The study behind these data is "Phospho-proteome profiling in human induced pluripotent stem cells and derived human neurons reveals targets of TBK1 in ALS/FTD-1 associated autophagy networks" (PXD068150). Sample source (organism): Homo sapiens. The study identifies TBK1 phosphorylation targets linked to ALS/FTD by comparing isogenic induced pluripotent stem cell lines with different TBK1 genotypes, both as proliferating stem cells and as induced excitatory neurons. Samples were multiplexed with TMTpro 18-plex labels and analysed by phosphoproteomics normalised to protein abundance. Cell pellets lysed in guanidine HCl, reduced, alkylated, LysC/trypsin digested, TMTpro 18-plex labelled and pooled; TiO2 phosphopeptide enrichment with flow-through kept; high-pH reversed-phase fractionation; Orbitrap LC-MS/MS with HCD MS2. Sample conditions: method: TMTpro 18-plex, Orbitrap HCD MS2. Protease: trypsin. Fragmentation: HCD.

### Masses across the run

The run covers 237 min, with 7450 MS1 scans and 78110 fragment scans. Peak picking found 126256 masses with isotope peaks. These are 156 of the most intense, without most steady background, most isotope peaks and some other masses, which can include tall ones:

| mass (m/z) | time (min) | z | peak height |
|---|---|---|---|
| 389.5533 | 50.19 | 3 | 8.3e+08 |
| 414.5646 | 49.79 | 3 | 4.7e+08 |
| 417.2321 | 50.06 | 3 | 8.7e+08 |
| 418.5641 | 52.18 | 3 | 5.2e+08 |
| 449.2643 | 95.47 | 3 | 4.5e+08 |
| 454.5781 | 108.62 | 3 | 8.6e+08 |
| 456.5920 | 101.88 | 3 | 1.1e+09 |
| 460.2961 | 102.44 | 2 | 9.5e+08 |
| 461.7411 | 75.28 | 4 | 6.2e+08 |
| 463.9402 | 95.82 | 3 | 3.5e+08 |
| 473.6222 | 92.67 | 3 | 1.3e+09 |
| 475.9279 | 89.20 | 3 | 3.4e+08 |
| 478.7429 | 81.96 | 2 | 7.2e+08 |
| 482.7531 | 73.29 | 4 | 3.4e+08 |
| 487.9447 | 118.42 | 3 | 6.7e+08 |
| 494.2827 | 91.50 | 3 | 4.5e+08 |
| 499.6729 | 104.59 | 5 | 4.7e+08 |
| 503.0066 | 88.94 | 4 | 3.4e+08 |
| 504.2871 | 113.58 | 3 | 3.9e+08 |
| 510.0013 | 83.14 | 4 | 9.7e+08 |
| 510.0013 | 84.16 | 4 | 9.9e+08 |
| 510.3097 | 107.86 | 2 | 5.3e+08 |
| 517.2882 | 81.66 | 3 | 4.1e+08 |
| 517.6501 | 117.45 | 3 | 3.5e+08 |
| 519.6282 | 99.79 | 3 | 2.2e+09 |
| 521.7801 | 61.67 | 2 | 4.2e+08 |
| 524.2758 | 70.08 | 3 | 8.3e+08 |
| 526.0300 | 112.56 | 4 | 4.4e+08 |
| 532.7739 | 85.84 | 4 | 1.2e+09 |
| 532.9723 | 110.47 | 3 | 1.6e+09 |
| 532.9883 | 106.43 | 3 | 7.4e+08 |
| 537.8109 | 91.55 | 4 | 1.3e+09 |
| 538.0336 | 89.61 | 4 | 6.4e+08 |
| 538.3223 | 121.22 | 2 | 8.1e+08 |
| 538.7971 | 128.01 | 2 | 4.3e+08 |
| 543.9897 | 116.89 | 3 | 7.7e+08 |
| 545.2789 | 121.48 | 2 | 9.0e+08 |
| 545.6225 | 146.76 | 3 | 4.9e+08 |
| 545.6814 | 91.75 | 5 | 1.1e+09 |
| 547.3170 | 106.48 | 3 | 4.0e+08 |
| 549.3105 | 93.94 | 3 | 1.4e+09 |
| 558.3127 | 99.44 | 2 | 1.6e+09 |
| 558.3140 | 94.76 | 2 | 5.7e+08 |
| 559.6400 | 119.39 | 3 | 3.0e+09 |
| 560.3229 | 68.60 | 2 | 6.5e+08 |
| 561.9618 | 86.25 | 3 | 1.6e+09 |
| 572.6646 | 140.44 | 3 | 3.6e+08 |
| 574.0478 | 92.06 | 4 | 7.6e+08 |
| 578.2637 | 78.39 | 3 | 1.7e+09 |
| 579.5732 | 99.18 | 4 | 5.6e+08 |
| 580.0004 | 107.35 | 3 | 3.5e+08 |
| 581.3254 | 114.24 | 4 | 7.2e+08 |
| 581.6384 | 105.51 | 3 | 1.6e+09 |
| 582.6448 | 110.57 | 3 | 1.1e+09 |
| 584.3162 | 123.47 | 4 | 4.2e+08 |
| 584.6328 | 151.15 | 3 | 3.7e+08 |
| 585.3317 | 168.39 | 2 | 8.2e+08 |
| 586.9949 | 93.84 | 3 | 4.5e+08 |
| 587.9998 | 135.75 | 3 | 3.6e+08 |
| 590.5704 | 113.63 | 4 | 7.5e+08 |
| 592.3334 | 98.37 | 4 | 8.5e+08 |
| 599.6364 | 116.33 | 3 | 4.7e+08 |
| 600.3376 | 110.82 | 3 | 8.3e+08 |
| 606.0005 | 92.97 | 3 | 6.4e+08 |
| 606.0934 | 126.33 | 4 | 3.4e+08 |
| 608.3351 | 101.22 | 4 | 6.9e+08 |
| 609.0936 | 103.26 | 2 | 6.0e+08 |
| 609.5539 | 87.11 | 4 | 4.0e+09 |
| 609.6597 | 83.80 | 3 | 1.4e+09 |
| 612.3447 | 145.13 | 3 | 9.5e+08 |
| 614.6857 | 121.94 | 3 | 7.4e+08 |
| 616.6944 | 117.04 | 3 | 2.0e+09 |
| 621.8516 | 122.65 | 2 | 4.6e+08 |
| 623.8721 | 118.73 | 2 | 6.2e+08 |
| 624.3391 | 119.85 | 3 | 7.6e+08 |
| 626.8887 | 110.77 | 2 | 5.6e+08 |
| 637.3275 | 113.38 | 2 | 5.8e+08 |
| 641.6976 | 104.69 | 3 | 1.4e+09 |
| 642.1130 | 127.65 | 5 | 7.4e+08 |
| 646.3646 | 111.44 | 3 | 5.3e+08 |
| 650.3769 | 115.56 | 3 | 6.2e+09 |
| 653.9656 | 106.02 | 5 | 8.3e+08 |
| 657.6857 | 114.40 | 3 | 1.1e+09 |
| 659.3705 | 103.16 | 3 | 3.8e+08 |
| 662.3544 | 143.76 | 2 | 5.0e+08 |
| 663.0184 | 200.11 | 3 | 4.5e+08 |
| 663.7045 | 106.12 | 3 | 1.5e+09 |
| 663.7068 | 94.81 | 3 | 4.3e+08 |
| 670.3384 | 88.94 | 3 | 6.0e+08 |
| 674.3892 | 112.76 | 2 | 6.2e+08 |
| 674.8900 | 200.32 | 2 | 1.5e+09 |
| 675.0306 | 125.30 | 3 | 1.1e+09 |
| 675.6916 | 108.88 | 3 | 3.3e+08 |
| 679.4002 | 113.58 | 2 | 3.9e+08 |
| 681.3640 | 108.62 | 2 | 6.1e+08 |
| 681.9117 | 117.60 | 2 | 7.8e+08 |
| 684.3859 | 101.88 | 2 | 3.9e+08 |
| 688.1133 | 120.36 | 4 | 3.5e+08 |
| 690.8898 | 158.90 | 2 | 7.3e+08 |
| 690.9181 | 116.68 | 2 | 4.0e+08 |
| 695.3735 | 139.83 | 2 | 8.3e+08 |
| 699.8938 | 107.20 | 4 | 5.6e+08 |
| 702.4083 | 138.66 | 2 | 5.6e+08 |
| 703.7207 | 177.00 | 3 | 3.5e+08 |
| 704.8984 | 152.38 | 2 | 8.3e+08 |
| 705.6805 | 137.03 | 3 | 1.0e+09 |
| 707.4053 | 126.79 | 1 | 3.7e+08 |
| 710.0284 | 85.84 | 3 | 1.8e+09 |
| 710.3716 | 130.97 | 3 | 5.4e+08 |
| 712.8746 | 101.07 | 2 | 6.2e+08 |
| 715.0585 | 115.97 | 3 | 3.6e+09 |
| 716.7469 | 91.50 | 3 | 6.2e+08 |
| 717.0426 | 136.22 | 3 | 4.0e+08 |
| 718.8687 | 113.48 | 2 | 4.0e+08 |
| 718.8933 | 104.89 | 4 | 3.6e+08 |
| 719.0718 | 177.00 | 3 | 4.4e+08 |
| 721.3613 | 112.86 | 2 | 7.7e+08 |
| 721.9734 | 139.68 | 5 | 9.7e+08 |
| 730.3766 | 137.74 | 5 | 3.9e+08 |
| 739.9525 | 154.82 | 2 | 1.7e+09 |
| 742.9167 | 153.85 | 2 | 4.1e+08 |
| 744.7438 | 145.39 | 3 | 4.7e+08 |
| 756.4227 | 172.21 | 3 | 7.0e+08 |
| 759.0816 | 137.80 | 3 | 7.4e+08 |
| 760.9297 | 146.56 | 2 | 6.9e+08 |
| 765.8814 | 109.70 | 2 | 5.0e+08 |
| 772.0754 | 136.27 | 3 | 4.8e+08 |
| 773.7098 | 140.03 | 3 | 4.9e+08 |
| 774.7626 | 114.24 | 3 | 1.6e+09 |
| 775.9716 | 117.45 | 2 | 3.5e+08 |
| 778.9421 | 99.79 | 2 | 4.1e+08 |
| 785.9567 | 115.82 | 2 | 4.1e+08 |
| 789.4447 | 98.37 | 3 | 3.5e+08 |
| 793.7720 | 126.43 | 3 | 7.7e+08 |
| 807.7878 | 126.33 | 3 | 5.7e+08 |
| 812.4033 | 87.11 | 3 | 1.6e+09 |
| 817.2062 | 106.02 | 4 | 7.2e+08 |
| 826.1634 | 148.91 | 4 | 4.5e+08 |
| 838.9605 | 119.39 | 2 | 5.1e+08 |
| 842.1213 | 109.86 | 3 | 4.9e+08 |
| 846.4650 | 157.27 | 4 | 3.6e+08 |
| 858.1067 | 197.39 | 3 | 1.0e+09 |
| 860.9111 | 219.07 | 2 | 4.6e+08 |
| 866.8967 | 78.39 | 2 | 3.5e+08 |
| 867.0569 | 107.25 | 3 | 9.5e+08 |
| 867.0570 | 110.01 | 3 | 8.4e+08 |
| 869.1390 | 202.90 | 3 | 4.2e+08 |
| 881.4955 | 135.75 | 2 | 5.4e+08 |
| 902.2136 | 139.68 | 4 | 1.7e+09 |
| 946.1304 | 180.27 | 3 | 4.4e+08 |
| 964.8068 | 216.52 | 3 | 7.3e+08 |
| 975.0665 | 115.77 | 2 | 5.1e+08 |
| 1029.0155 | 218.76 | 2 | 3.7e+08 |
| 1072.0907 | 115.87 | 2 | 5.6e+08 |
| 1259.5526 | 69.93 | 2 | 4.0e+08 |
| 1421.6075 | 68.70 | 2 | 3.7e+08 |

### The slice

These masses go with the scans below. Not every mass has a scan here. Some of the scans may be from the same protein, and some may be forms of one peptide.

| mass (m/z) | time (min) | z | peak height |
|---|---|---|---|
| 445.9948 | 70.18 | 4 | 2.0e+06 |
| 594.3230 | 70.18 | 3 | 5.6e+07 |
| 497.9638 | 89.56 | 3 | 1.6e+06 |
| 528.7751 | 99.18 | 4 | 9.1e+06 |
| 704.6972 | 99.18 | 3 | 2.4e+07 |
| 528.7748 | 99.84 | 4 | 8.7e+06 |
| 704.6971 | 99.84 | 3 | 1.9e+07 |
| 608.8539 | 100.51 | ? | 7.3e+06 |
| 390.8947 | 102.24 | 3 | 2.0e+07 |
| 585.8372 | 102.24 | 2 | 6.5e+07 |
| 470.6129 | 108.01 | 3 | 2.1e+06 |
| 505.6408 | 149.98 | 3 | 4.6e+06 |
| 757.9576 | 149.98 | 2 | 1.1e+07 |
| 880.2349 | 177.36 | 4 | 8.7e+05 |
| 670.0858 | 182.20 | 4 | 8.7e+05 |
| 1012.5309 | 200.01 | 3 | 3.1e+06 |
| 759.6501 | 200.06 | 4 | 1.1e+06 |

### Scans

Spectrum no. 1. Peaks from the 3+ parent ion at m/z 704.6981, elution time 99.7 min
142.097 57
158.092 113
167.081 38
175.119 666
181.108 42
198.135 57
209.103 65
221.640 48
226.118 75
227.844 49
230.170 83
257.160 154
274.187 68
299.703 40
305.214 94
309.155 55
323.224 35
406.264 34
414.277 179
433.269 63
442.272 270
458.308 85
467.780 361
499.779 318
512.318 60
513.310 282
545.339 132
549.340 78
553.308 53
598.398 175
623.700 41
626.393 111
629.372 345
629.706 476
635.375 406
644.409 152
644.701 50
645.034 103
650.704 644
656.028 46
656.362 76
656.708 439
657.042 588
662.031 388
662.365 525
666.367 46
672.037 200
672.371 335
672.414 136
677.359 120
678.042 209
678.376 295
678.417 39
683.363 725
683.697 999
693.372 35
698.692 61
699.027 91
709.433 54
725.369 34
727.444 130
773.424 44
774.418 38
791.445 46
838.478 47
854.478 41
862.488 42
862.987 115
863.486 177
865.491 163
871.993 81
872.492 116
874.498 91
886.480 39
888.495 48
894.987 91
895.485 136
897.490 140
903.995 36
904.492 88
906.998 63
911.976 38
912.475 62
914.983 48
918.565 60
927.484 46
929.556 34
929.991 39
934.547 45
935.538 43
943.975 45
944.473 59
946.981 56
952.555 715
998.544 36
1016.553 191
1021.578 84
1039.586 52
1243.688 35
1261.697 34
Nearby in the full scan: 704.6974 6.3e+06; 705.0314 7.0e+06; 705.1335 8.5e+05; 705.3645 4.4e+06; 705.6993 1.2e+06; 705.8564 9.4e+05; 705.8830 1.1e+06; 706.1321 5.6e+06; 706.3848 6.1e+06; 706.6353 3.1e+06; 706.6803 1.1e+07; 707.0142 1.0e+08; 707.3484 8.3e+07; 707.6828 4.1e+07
Peak annotations:
ion	m/z
y1-NH3	158.092
y1	175.119
b1^2+	221.640
b2^2+	257.160
y2	274.187
cleaved tag	305.214
a1	414.277
b1	442.272
y4	458.308
b6-H3PO4^2+	499.779
b2	513.310
y5	545.339
a3	598.398
b3	626.393
y6	644.409
parent-H3PO4^3+	672.037
parent-H3PO4^3+ M+1	672.371
parent-CH4SO^3+	683.363
parent-CH4SO^3+ M+1	683.697
parent-H2O^3+	698.692
parent-NH3^3+	699.027
b4-CH4SO	709.433
y7-CH4SO	727.444
b4	773.424
y7-NH3	774.418
y7	791.445
y9-CH4SO	952.555
b6-H3PO4	998.544
y9	1016.553
Best hit: [+304.2071]-HAIM[+15.9949]RS[+79.9663]PQM[+15.9949]VSAIVR - 99%
From: Catenin beta-1 (CTNNB1, P35222)

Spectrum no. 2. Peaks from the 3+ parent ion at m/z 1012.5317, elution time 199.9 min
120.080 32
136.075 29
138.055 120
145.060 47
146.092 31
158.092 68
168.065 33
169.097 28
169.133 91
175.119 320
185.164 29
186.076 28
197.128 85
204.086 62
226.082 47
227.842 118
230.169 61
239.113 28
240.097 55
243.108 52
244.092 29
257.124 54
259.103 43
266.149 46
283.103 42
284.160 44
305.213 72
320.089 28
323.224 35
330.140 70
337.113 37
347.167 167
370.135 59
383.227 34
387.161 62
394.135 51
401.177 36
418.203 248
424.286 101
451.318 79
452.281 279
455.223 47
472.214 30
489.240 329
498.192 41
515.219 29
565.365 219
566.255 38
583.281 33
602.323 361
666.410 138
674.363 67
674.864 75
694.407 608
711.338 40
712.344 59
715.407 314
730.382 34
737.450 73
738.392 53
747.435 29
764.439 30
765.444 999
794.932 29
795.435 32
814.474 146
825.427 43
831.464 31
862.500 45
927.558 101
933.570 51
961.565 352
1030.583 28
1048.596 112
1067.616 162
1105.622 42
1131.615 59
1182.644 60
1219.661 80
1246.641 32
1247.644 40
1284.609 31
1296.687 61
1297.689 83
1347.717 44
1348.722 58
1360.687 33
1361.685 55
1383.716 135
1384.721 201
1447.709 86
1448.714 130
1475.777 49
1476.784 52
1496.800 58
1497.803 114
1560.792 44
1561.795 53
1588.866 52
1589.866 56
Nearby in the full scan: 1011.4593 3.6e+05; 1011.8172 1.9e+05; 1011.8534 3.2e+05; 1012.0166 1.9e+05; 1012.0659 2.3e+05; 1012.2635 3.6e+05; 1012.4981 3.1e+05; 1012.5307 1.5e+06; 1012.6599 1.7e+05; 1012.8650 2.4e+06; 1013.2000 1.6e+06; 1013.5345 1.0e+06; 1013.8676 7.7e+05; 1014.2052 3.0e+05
Peak annotations:
ion	m/z
imm. F	120.080
internal-SG	145.060
y1-NH3	158.092
internal-AP	169.097
internal-PV-CO	169.133
y1	175.119
internal-PV	197.128
internal-NQ	243.108
internal-AGD	244.092
internal-QQ	257.124
internal-SGN	259.103
internal-PVS-H2O	266.149
internal-PVS	284.160
cleaved tag	305.213
internal-DGM[+15.9949]	320.089
y3-NH3	330.140
y3	347.167
internal-SGNQ	387.161
y4-NH3	401.177
y4	418.203
a1	424.286
b1	452.281
internal-PVSGN	455.223
y5-NH3	472.214
y5	489.240
b2	565.365
internal-PVSGNQ	583.281
y6	602.323
a3	666.410
b3	694.407
y7	715.407
a4	737.450
b4-H2O	747.435
b4	765.444
y8	814.474
b5	862.500
y9	927.558
a6	933.570
b6	961.565
b7-H2O	1030.583
b7	1048.596
y11-CH4SO	1067.616
b8	1105.622
y11	1131.615
y12-CH4SO	1182.644
b9	1219.661
y12	1246.641
y12 M+1	1247.644
y13-CH4SO	1296.687
y13-CH4SO M+1	1297.689
b10	1347.717
b10 M+1	1348.722
y13	1360.687
y13 M+1	1361.685
y14-CH4SO	1383.716
y14-CH4SO M+1	1384.721
y14	1447.709
y14 M+1	1448.714
b11	1475.777
b11 M+1	1476.784
y15-CH4SO	1496.800
y15	1560.792
y15 M+1	1561.795
b12	1588.866
b12 M+1	1589.866
Best hit: [+304.2071]-FLEAPVSGNQQLSNDGM[+15.9949]LVILAAGDR - 99%
From: Cytokine-like nuclear factor N-PAC (GLYR1, Q49A26)

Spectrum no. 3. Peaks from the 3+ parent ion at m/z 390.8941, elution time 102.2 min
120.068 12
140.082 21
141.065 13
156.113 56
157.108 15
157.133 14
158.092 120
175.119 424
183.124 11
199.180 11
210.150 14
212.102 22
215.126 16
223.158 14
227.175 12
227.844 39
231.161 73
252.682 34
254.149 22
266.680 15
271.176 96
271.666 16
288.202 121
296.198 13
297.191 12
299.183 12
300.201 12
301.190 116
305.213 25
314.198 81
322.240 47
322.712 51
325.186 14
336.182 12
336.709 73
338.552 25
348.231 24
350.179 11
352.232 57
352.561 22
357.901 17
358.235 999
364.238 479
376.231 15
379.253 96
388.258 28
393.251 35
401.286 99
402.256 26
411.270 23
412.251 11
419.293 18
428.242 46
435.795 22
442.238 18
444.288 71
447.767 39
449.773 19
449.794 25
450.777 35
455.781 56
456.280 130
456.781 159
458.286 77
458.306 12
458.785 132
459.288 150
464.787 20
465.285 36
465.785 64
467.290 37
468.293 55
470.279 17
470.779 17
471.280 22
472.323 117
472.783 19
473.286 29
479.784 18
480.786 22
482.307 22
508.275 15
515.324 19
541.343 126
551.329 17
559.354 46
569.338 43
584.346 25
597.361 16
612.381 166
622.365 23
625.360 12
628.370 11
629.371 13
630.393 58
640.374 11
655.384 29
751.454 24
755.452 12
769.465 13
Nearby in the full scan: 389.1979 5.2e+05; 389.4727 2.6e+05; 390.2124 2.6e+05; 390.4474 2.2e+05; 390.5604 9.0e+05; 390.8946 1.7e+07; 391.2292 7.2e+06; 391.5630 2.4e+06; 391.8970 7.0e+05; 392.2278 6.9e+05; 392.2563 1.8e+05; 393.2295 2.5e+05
Peak annotations:
ion	m/z
y1-H2O	157.108
y1-NH3	158.092
y1	175.119
internal-IL-CO	199.180
internal-IL	227.175
b1^2+	231.161
b2^2+	266.680
y2-NH3	271.176
y2	288.202
b3-H3PO4^2+	301.190
cleaved tag	305.213
b4-H3PO4^2+	336.709
b3^2+	350.179
parent-H3PO4^3+	358.235
b5-H3PO4^2+	393.251
y3	401.286
b5^2+	442.238
b6-H3PO4^2+	449.794
y4	472.323
b2-NH3	515.324
y5-H3PO4	541.343
y6-H3PO4	612.381
Best hit: [+304.2071]-RAS[+79.9663]AILR - 99%
From: Large ribosomal subunit protein eL28 (RPL28, P46779)

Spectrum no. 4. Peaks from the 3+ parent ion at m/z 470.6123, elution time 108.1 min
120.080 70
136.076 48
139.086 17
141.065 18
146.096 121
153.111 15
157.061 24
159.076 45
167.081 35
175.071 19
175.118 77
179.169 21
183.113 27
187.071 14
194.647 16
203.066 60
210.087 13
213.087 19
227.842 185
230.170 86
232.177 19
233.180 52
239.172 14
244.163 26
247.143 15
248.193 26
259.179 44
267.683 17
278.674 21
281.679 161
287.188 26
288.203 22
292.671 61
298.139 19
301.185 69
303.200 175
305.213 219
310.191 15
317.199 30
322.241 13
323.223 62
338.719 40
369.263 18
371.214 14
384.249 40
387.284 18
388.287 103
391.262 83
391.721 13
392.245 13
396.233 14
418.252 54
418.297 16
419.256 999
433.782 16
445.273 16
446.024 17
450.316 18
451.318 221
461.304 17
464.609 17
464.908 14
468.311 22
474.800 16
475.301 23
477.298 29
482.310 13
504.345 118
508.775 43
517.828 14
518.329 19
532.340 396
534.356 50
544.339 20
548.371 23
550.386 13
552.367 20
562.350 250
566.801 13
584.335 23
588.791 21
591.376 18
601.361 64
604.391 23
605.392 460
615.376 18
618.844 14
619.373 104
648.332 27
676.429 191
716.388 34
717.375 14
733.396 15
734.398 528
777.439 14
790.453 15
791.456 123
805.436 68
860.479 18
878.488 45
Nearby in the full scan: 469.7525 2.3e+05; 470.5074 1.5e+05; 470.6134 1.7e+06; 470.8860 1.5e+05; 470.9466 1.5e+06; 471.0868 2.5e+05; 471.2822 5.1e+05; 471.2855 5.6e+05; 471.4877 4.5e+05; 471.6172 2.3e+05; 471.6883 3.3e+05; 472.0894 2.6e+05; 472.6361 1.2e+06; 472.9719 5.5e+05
Peak annotations:
ion	m/z
internal-DA-CO	159.076
internal-SD-CO	175.071
internal-DA	187.071
internal-SD	203.066
y2^2+	267.683
y3^2+	303.200
cleaved tag	305.213
y4^2+	338.719
a1	391.262
y5^2+	396.233
b1	419.256
y1	451.318
parent-H2O^3+	464.609
a2	504.345
b2	532.340
y2	534.356
a3	591.376
b3-H2O	601.361
y3	605.392
b3	619.373
y4	676.429
b4-H2O	716.388
b4-NH3	717.375
b4	734.398
a5	777.439
y5	791.456
b5	805.436
y6-H2O	860.479
y6	878.488
Best hit: [+304.2071]-NLSDAAT[-18.0106]K[+304.2071] - 85% or other - 15%
From: Catenin beta-1 (CTNNB1, P35222)

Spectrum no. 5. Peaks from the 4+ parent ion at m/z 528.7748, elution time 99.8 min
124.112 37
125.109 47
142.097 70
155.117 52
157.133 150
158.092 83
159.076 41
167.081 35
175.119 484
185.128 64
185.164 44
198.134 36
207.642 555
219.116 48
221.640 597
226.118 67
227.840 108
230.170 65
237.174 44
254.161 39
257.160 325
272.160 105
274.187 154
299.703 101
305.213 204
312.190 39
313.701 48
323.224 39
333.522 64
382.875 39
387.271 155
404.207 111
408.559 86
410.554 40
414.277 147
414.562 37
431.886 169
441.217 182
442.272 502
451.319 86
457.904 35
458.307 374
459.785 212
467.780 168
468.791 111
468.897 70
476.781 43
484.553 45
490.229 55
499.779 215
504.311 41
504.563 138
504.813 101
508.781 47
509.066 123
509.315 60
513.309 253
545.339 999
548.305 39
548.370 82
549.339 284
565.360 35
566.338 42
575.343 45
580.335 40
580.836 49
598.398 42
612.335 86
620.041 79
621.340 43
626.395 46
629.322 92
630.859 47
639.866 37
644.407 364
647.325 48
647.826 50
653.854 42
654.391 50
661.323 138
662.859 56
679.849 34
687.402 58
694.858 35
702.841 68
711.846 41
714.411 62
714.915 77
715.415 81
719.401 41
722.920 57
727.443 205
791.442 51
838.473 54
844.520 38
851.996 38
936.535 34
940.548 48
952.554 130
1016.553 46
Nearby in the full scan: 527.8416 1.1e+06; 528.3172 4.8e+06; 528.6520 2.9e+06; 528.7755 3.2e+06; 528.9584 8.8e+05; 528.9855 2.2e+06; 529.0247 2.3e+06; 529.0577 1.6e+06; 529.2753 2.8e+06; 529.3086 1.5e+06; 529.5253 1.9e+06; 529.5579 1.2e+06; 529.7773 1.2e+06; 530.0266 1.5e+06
Same neutral mass as scan 1, at another charge and at about the same time. Recurring here: scan 1's b3, y1, y2, y4, y5, y6, y7 and y9.
Peak annotations:
ion	m/z
internal-AI-CO	157.133
y1-NH3	158.092
internal-SA	159.076
y1	175.119
internal-AI	185.128
b1^2+	221.640
internal-PQ	226.118
b2^2+	257.160
internal-SAI	272.160
y2	274.187
cleaved tag	305.213
b3^2+	313.701
y3	387.271
a1	414.277
b8^3+	441.217
b1	442.272
y4	458.307
y9-CH4SO^2+	476.781
b9^3+	490.229
b6-H3PO4^2+	499.779
y9^2+	508.781
b2	513.309
y5	545.339
b7-H3PO4^2+	548.305
a3	598.398
b8-H3PO4^2+	612.335
y11-H3PO4^2+	621.340
b3	626.395
y6	644.407
b8^2+	661.323
y12-H3PO4^2+	694.858
y7-CH4SO	727.443
y7	791.442
y9-CH4SO	952.554
y9	1016.553
Best hit: [+304.2071]-HAIM[+15.9949]RS[+79.9663]PQM[+15.9949]VSAIVR - 99%
From: Catenin beta-1 (CTNNB1, P35222)

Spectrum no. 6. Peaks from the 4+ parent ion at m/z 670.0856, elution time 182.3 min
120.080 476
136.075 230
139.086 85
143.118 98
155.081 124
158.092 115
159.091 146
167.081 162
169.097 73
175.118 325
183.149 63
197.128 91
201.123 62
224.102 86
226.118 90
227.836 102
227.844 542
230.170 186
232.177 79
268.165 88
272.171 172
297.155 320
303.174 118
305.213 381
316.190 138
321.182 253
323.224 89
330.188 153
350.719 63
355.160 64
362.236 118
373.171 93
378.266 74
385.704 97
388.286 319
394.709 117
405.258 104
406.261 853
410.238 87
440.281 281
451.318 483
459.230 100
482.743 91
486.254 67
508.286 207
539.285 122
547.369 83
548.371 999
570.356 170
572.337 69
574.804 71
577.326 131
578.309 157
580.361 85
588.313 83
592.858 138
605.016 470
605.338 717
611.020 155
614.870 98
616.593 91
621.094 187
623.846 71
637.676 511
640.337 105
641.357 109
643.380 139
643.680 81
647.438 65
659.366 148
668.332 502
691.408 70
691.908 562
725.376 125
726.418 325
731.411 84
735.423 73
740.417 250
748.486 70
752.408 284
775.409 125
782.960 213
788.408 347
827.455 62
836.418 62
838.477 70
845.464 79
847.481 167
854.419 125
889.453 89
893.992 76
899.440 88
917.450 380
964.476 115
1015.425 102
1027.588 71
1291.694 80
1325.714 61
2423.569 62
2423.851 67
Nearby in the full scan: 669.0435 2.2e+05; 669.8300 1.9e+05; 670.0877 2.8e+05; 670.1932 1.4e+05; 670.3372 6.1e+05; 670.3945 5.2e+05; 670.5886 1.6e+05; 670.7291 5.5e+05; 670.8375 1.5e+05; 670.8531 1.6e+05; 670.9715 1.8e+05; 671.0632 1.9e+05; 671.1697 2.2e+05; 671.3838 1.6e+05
Peak annotations:
ion	m/z
imm. F	120.080
imm. Y	136.075
y1-NH3	158.092
y1	175.118
internal-PGL	268.165
y5^2+	303.174
cleaved tag	305.213
a1	378.266
b1	406.261
y4	508.286
b3-H3PO4	572.337
y5-NH3	588.313
y7^2+	592.858
y5	605.338
y8^2+	643.380
b4-H3PO4	659.366
y9^2+	691.908
y10-H3PO4^2+	726.418
y6	752.408
y10^2+	775.409
y11-H3PO4^2+	782.960
b5-H3PO4	788.408
y12-H3PO4^2+	847.481
b6-H3PO4	917.450
b6	1015.425
Best hit: [+304.2071]-TPS[+79.9663]SEEIS[+79.9663]PTK[+304.2071]FPGLYR - 60% or [+304.2071]-TPSS[+79.9663]EEIS[+79.9663]PTK[+304.2071]FPGLYR - 40%
The site of the modification is ambiguous.
From: RalA-binding protein 1 (RALBP1, Q15311)

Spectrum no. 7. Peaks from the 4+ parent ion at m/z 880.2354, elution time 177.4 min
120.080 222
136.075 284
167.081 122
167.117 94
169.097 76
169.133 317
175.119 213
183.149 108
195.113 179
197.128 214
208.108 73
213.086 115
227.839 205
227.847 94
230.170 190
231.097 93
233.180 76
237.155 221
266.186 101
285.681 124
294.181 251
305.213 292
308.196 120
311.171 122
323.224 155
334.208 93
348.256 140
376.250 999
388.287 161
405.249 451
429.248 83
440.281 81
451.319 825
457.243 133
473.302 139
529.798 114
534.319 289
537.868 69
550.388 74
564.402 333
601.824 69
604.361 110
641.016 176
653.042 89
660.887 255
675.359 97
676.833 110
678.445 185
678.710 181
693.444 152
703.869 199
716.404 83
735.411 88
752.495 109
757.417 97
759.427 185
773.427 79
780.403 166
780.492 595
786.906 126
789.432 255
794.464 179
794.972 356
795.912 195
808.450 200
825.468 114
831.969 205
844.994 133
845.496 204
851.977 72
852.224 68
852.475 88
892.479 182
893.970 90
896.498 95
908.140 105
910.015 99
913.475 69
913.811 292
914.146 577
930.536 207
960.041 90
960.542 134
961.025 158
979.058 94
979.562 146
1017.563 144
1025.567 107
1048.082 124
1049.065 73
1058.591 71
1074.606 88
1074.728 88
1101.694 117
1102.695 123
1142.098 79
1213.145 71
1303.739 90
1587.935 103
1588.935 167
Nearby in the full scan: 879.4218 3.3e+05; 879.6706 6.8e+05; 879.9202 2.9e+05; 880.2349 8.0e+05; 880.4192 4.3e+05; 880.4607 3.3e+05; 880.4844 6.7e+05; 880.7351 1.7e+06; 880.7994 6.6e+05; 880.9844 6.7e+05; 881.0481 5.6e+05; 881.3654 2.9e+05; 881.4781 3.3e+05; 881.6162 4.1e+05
Peak annotations:
ion	m/z
imm. Y	136.075
y1	175.119
cleaved tag	305.213
a1	348.256
b1	376.250
b2	473.302
y6^2+	537.868
a5	752.495
b5	780.492
y11^2+	794.464
y12^2+	844.994
y12^2+ M+1	845.496
y21^3+	913.475
y14^2+	960.041
y14^2+ M+1	960.542
y6	1074.728
y11	1587.935
y11 M+1	1588.935
Best hit: [+304.2071]-APPPLPPVYSM[+15.9949]ETETPTAEDIQLLK[+304.2071]R - 90%
From: Serine/threonine-protein phosphatase 2A 56 kDa regulatory subunit delta isoform (PPP2R5D, Q14738)

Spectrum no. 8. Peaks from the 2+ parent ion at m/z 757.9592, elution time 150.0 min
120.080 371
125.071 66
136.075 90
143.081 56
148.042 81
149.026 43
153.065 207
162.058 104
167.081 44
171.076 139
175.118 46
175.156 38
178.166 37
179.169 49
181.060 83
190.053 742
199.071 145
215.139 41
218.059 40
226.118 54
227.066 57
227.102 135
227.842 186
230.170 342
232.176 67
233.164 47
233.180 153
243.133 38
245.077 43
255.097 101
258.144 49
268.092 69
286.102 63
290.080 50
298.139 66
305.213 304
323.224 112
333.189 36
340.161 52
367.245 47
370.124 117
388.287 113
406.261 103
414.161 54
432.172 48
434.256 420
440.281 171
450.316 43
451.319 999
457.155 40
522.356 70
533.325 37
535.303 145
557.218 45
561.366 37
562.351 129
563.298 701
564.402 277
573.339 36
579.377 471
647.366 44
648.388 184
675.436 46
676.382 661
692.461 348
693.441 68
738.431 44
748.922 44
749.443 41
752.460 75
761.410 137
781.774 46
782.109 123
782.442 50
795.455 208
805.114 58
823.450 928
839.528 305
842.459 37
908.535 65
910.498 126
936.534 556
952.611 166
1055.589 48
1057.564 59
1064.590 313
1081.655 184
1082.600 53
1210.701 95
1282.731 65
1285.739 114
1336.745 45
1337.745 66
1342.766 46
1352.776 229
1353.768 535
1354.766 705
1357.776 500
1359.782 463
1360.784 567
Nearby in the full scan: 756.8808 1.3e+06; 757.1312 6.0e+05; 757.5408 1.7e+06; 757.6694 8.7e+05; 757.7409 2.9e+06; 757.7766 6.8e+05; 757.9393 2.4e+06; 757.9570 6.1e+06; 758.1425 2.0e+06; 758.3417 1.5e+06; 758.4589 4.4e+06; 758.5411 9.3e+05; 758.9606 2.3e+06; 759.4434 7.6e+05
Peak annotations:
ion	m/z
imm. F	120.080
internal-EL-CO	215.139
internal-EL	243.133
cleaved tag	305.213
a1	406.261
b1	434.256
y1	451.319
a2	535.303
y2-H2O	561.366
y2-NH3	562.351
b2	563.298
y2	579.377
a3	648.388
y3-NH3	675.436
b3	676.382
y3	692.461
parent-NH3^2+	749.443
a4	795.455
b4	823.450
y4	839.528
a5	908.535
b5	936.534
y5	952.611
b6	1064.590
y6	1081.655
Best hit: [+304.2071]-EELFIQK[+304.2071] - 99%
From: Serine/threonine-protein phosphatase 2A 56 kDa regulatory subunit delta isoform (PPP2R5D, Q14738)

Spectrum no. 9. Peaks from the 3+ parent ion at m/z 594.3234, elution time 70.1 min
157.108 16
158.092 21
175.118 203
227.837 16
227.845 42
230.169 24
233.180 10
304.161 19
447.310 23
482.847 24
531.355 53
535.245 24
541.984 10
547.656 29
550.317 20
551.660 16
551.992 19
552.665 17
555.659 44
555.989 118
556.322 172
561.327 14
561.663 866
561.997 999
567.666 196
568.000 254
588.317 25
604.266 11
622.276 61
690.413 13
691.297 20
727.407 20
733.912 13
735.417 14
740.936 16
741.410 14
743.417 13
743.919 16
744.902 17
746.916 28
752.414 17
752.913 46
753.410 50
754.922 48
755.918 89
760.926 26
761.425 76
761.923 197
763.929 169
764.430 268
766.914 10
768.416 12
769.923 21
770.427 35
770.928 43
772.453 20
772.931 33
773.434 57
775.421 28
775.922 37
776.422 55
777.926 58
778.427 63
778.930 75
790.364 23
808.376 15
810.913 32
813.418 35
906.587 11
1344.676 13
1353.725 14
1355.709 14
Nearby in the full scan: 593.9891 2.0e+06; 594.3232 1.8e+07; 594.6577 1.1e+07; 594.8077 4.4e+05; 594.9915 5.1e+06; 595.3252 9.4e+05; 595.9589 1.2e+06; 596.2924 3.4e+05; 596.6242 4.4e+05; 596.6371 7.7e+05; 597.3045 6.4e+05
Peak annotations:
ion	m/z
y1-H2O	157.108
y1-NH3	158.092
y1	175.118
y2	304.161
b2^2+	447.310
b4-H3PO4^2+	531.355
y5	535.245
parent-H3PO4^3+	561.663
parent-H3PO4^3+ M+1	561.997
parent-H2O^3+	588.317
y6-H2O	604.266
y6	622.276
b8-H3PO4^2+	690.413
y7-H3PO4	691.297
y8-H3PO4	790.364
Best hit: [+304.2071]-K[+304.2071]RVS[+79.9663]SGSSER - 99%
From: Cytokine-like nuclear factor N-PAC (GLYR1, Q49A26)

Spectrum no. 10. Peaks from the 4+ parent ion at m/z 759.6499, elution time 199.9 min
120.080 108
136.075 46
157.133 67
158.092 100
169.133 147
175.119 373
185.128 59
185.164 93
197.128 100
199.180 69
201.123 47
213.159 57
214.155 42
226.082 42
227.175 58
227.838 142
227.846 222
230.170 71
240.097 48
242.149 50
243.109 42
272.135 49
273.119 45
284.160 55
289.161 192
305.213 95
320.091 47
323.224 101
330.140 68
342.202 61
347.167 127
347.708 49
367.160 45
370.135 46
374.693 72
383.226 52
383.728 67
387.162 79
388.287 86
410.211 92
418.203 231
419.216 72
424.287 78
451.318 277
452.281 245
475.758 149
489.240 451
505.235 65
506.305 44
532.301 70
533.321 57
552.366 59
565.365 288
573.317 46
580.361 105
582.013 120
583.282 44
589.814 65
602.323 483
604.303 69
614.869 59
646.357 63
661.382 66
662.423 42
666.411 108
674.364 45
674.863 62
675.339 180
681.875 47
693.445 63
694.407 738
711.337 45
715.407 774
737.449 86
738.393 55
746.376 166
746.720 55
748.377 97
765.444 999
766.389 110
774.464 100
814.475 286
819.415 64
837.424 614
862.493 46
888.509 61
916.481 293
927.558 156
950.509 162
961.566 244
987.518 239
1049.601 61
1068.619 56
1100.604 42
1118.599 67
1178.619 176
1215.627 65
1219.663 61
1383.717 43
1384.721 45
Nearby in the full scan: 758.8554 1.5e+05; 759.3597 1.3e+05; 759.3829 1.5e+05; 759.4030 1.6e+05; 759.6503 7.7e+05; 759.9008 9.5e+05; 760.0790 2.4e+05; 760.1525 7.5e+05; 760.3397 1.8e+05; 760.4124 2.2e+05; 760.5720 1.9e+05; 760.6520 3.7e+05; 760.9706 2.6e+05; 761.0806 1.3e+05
The same neutral mass as scan 2, in a different charge state and at about the same time. Recurring here: that scan's y1, y3, y4, y5, y6, y7, y8 and y9.
Peak annotations:
ion	m/z
imm. F	120.080
internal-LA-CO	157.133
y1-NH3	158.092
internal-PV-CO	169.133
y1	175.119
internal-LA	185.128
internal-LV-CO	185.164
internal-PV	197.128
internal-IL-CO	199.180
internal-LS	201.123
internal-LV	213.159
internal-QL-CO	214.155
internal-IL	227.175
internal-QL	242.149
internal-NQ	243.109
y2-H2O	272.135
y2-NH3	273.119
internal-PVS	284.160
cleaved tag	305.213
internal-DGM[+15.9949]	320.091
y3-NH3	330.140
y3	347.167
internal-SGNQ	387.162
y4	418.203
a1	424.287
b1	452.281
y5	489.240
b2	565.365
internal-PVSGNQ	583.282
y6	602.323
a3	666.411
b3	694.407
y7	715.407
a4	737.449
b4	765.444
y8	814.475
b5	862.493
y9	927.558
b6	961.566
b9	1219.663
y14-CH4SO	1383.717
y14-CH4SO M+1	1384.721
Best hit: [+304.2071]-FLEAPVSGNQQLSNDGM[+15.9949]LVILAAGDR - 99%
From: Cytokine-like nuclear factor N-PAC (GLYR1, Q49A26)

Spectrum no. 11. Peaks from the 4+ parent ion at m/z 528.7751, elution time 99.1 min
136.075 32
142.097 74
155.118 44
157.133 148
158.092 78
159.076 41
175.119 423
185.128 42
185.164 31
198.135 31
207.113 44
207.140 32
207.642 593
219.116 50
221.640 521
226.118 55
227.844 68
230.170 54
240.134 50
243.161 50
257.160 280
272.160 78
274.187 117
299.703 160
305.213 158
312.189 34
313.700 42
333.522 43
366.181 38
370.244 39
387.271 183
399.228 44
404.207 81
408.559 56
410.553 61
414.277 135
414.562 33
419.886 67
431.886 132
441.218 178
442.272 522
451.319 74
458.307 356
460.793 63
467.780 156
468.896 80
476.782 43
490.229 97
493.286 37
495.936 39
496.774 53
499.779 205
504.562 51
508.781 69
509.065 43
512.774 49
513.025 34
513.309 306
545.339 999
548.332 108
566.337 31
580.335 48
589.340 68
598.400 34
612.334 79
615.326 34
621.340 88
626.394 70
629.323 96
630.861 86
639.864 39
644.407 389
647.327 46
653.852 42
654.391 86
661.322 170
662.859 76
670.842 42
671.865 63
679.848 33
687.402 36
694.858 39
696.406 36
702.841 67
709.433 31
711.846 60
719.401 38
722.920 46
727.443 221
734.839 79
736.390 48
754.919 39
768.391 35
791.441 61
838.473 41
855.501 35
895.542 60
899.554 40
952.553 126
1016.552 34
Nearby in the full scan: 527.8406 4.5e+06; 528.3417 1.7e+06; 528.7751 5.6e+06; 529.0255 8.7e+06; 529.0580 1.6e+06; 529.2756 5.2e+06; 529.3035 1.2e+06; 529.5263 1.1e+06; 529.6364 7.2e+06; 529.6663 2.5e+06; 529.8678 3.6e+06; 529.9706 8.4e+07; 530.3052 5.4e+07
The same neutral mass as scan 1, at another charge. Shared peaks include that scan's b3, y1, y2, y4, y5, y6, y7 and y9.
Peak annotations:
ion	m/z
internal-AI-CO	157.133
y1-NH3	158.092
internal-SA	159.076
y1	175.119
internal-AI	185.128
b1^2+	221.640
internal-PQ	226.118
b2^2+	257.160
internal-SAI	272.160
y2	274.187
cleaved tag	305.213
b3^2+	313.700
b6^3+	366.181
y3-NH3	370.244
y3	387.271
a1	414.277
b8^3+	441.218
b1	442.272
y4	458.307
y9-CH4SO^2+	476.782
b9^3+	490.229
b6-H3PO4^2+	499.779
y9^2+	508.781
parent-CH4SO^4+	512.774
parent-CH4SO^4+ M+1	513.025
b2	513.309
y5	545.339
a3	598.400
b8-H3PO4^2+	612.334
y11-H3PO4^2+	621.340
b3	626.394
y6	644.407
b8^2+	661.322
y12-H3PO4^2+	694.858
b4-CH4SO	709.433
y7-CH4SO	727.443
b9^2+	734.839
y7	791.441
y8-CH4SO	855.501
y9-CH4SO	952.553
y9	1016.552
Best hit: [+304.2071]-HAIM[+15.9949]RS[+79.9663]PQM[+15.9949]VSAIVR - 99%
From: Catenin beta-1 (CTNNB1, P35222)

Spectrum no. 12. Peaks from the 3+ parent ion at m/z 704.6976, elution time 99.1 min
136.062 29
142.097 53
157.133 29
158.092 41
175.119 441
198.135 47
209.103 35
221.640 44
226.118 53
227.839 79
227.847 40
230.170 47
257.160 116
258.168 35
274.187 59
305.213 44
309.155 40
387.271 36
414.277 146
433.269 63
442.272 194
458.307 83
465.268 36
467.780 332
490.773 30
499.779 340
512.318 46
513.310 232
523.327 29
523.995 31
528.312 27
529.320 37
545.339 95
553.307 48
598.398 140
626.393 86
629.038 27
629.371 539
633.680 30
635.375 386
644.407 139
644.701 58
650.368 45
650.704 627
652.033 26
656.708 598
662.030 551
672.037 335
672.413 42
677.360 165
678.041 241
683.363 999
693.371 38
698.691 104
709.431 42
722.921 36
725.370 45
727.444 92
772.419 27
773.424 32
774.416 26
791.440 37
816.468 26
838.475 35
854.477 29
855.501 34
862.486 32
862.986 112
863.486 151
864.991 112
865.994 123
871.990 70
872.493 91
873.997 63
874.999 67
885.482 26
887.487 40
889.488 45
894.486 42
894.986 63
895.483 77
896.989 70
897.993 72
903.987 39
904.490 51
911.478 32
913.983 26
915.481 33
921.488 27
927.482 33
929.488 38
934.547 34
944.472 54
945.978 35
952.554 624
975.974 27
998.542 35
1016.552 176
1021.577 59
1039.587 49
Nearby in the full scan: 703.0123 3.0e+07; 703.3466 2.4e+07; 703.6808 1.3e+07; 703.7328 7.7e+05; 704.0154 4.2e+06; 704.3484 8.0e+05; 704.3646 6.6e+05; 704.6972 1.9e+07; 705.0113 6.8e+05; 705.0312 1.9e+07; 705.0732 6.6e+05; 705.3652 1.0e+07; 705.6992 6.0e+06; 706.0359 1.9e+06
The same neutral mass as scan 11, in a different charge state and at about the same time. Shared peaks include scan 11's y1, y2, y3, y4, y5, y6, y7 and y9.
Peak annotations:
ion	m/z
y1-NH3	158.092
y1	175.119
b1^2+	221.640
b2^2+	257.160
y2	274.187
cleaved tag	305.213
y3	387.271
a1	414.277
b1	442.272
y4	458.307
b5^2+	465.268
b6-H3PO4^2+	499.779
b2	513.310
y5-NH3	528.312
y5	545.339
a3	598.398
b3	626.393
y6	644.407
parent-H3PO4^3+	672.037
parent-CH4SO^3+	683.363
parent-H2O^3+	698.691
b4-CH4SO	709.431
y7-CH4SO	727.444
b4	773.424
y7-NH3	774.416
y7	791.440
y8-CH4SO	855.501
y9-CH4SO	952.554
b6-H3PO4	998.542
y9	1016.552
Best hit: [+304.2071]-HAIM[+15.9949]RS[+79.9663]PQM[+15.9949]VSAIVR - 99%
From: Catenin beta-1 (CTNNB1, P35222)

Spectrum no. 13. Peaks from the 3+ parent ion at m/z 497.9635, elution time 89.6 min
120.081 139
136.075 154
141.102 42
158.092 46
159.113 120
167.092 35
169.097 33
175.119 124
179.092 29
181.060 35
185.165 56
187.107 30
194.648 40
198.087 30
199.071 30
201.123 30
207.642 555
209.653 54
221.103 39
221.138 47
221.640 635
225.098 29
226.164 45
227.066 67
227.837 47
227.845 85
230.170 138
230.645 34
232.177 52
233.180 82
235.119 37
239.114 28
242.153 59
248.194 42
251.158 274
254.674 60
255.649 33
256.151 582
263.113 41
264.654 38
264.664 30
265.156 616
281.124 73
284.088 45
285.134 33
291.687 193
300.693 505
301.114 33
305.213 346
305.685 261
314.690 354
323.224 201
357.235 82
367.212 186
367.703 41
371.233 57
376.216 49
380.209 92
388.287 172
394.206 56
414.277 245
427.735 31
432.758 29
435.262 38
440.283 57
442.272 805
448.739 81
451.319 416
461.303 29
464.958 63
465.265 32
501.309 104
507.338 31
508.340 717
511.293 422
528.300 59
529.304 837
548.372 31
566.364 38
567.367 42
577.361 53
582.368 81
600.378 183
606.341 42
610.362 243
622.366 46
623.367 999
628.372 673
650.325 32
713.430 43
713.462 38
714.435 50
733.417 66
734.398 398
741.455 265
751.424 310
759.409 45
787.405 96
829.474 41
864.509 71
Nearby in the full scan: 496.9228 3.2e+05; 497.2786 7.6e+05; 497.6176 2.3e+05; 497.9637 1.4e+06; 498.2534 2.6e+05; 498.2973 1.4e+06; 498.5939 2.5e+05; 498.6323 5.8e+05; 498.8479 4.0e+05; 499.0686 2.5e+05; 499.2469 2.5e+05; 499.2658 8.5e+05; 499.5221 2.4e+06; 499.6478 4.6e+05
Peak annotations: nothing assigned
Best hit: no confident match

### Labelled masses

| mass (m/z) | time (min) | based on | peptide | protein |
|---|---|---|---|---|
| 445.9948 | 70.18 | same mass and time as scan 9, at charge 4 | [+304.2071]-K[+304.2071]RVS[+79.9663]SGSSER | GLYR1 |
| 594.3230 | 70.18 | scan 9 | [+304.2071]-K[+304.2071]RVS[+79.9663]SGSSER | GLYR1 |
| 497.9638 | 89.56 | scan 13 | unlabelled | - |
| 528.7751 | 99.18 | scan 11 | [+304.2071]-HAIM[+15.9949]RS[+79.9663]PQM[+15.9949]VSAIVR | CTNNB1 |
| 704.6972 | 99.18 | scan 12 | [+304.2071]-HAIM[+15.9949]RS[+79.9663]PQM[+15.9949]VSAIVR | CTNNB1 |
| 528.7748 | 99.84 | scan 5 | [+304.2071]-HAIM[+15.9949]RS[+79.9663]PQM[+15.9949]VSAIVR | CTNNB1 |
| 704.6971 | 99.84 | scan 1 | [+304.2071]-HAIM[+15.9949]RS[+79.9663]PQM[+15.9949]VSAIVR | CTNNB1 |
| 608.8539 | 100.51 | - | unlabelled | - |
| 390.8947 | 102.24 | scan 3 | [+304.2071]-RAS[+79.9663]AILR | RPL28 |
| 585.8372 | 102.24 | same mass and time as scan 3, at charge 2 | [+304.2071]-RAS[+79.9663]AILR | RPL28 |
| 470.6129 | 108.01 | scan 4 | [+304.2071]-NLSDAAT[-18.0106]K[+304.2071] | CTNNB1 |
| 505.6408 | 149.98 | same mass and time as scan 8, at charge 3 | [+304.2071]-EELFIQK[+304.2071] | PPP2R5D |
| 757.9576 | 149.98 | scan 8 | [+304.2071]-EELFIQK[+304.2071] | PPP2R5D |
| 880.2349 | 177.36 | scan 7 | [+304.2071]-APPPLPPVYSM[+15.9949]ETETPTAEDIQLLK[+304.2071]R | PPP2R5D |
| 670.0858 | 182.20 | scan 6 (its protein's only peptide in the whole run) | [+304.2071]-TPS[+79.9663]SEEIS[+79.9663]PTK[+304.2071]FPGLYR (site uncertain) | RALBP1 (rests on one peptide) |
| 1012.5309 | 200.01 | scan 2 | [+304.2071]-FLEAPVSGNQQLSNDGM[+15.9949]LVILAAGDR | GLYR1 |
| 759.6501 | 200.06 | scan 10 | [+304.2071]-FLEAPVSGNQQLSNDGM[+15.9949]LVILAAGDR | GLYR1 |

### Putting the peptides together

- Scans 1, 4, 5, 11 and 12: 2 peptides of Catenin beta-1 (CTNNB1, P35222). These scans cover residues 186-200 and 387-394 of its 781 residues.
- Scans 2, 9 and 10: 2 peptides of Cytokine-like nuclear factor N-PAC (GLYR1, Q49A26). These scans cover residues 145-154 and 382-407 of its 553 residues.
- Scans 7 and 8: 2 peptides of Serine/threonine-protein phosphatase 2A 56 kDa regulatory subunit delta isoform (PPP2R5D, Q14738). These scans cover residues 115-121 and 524-549 of its 602 residues.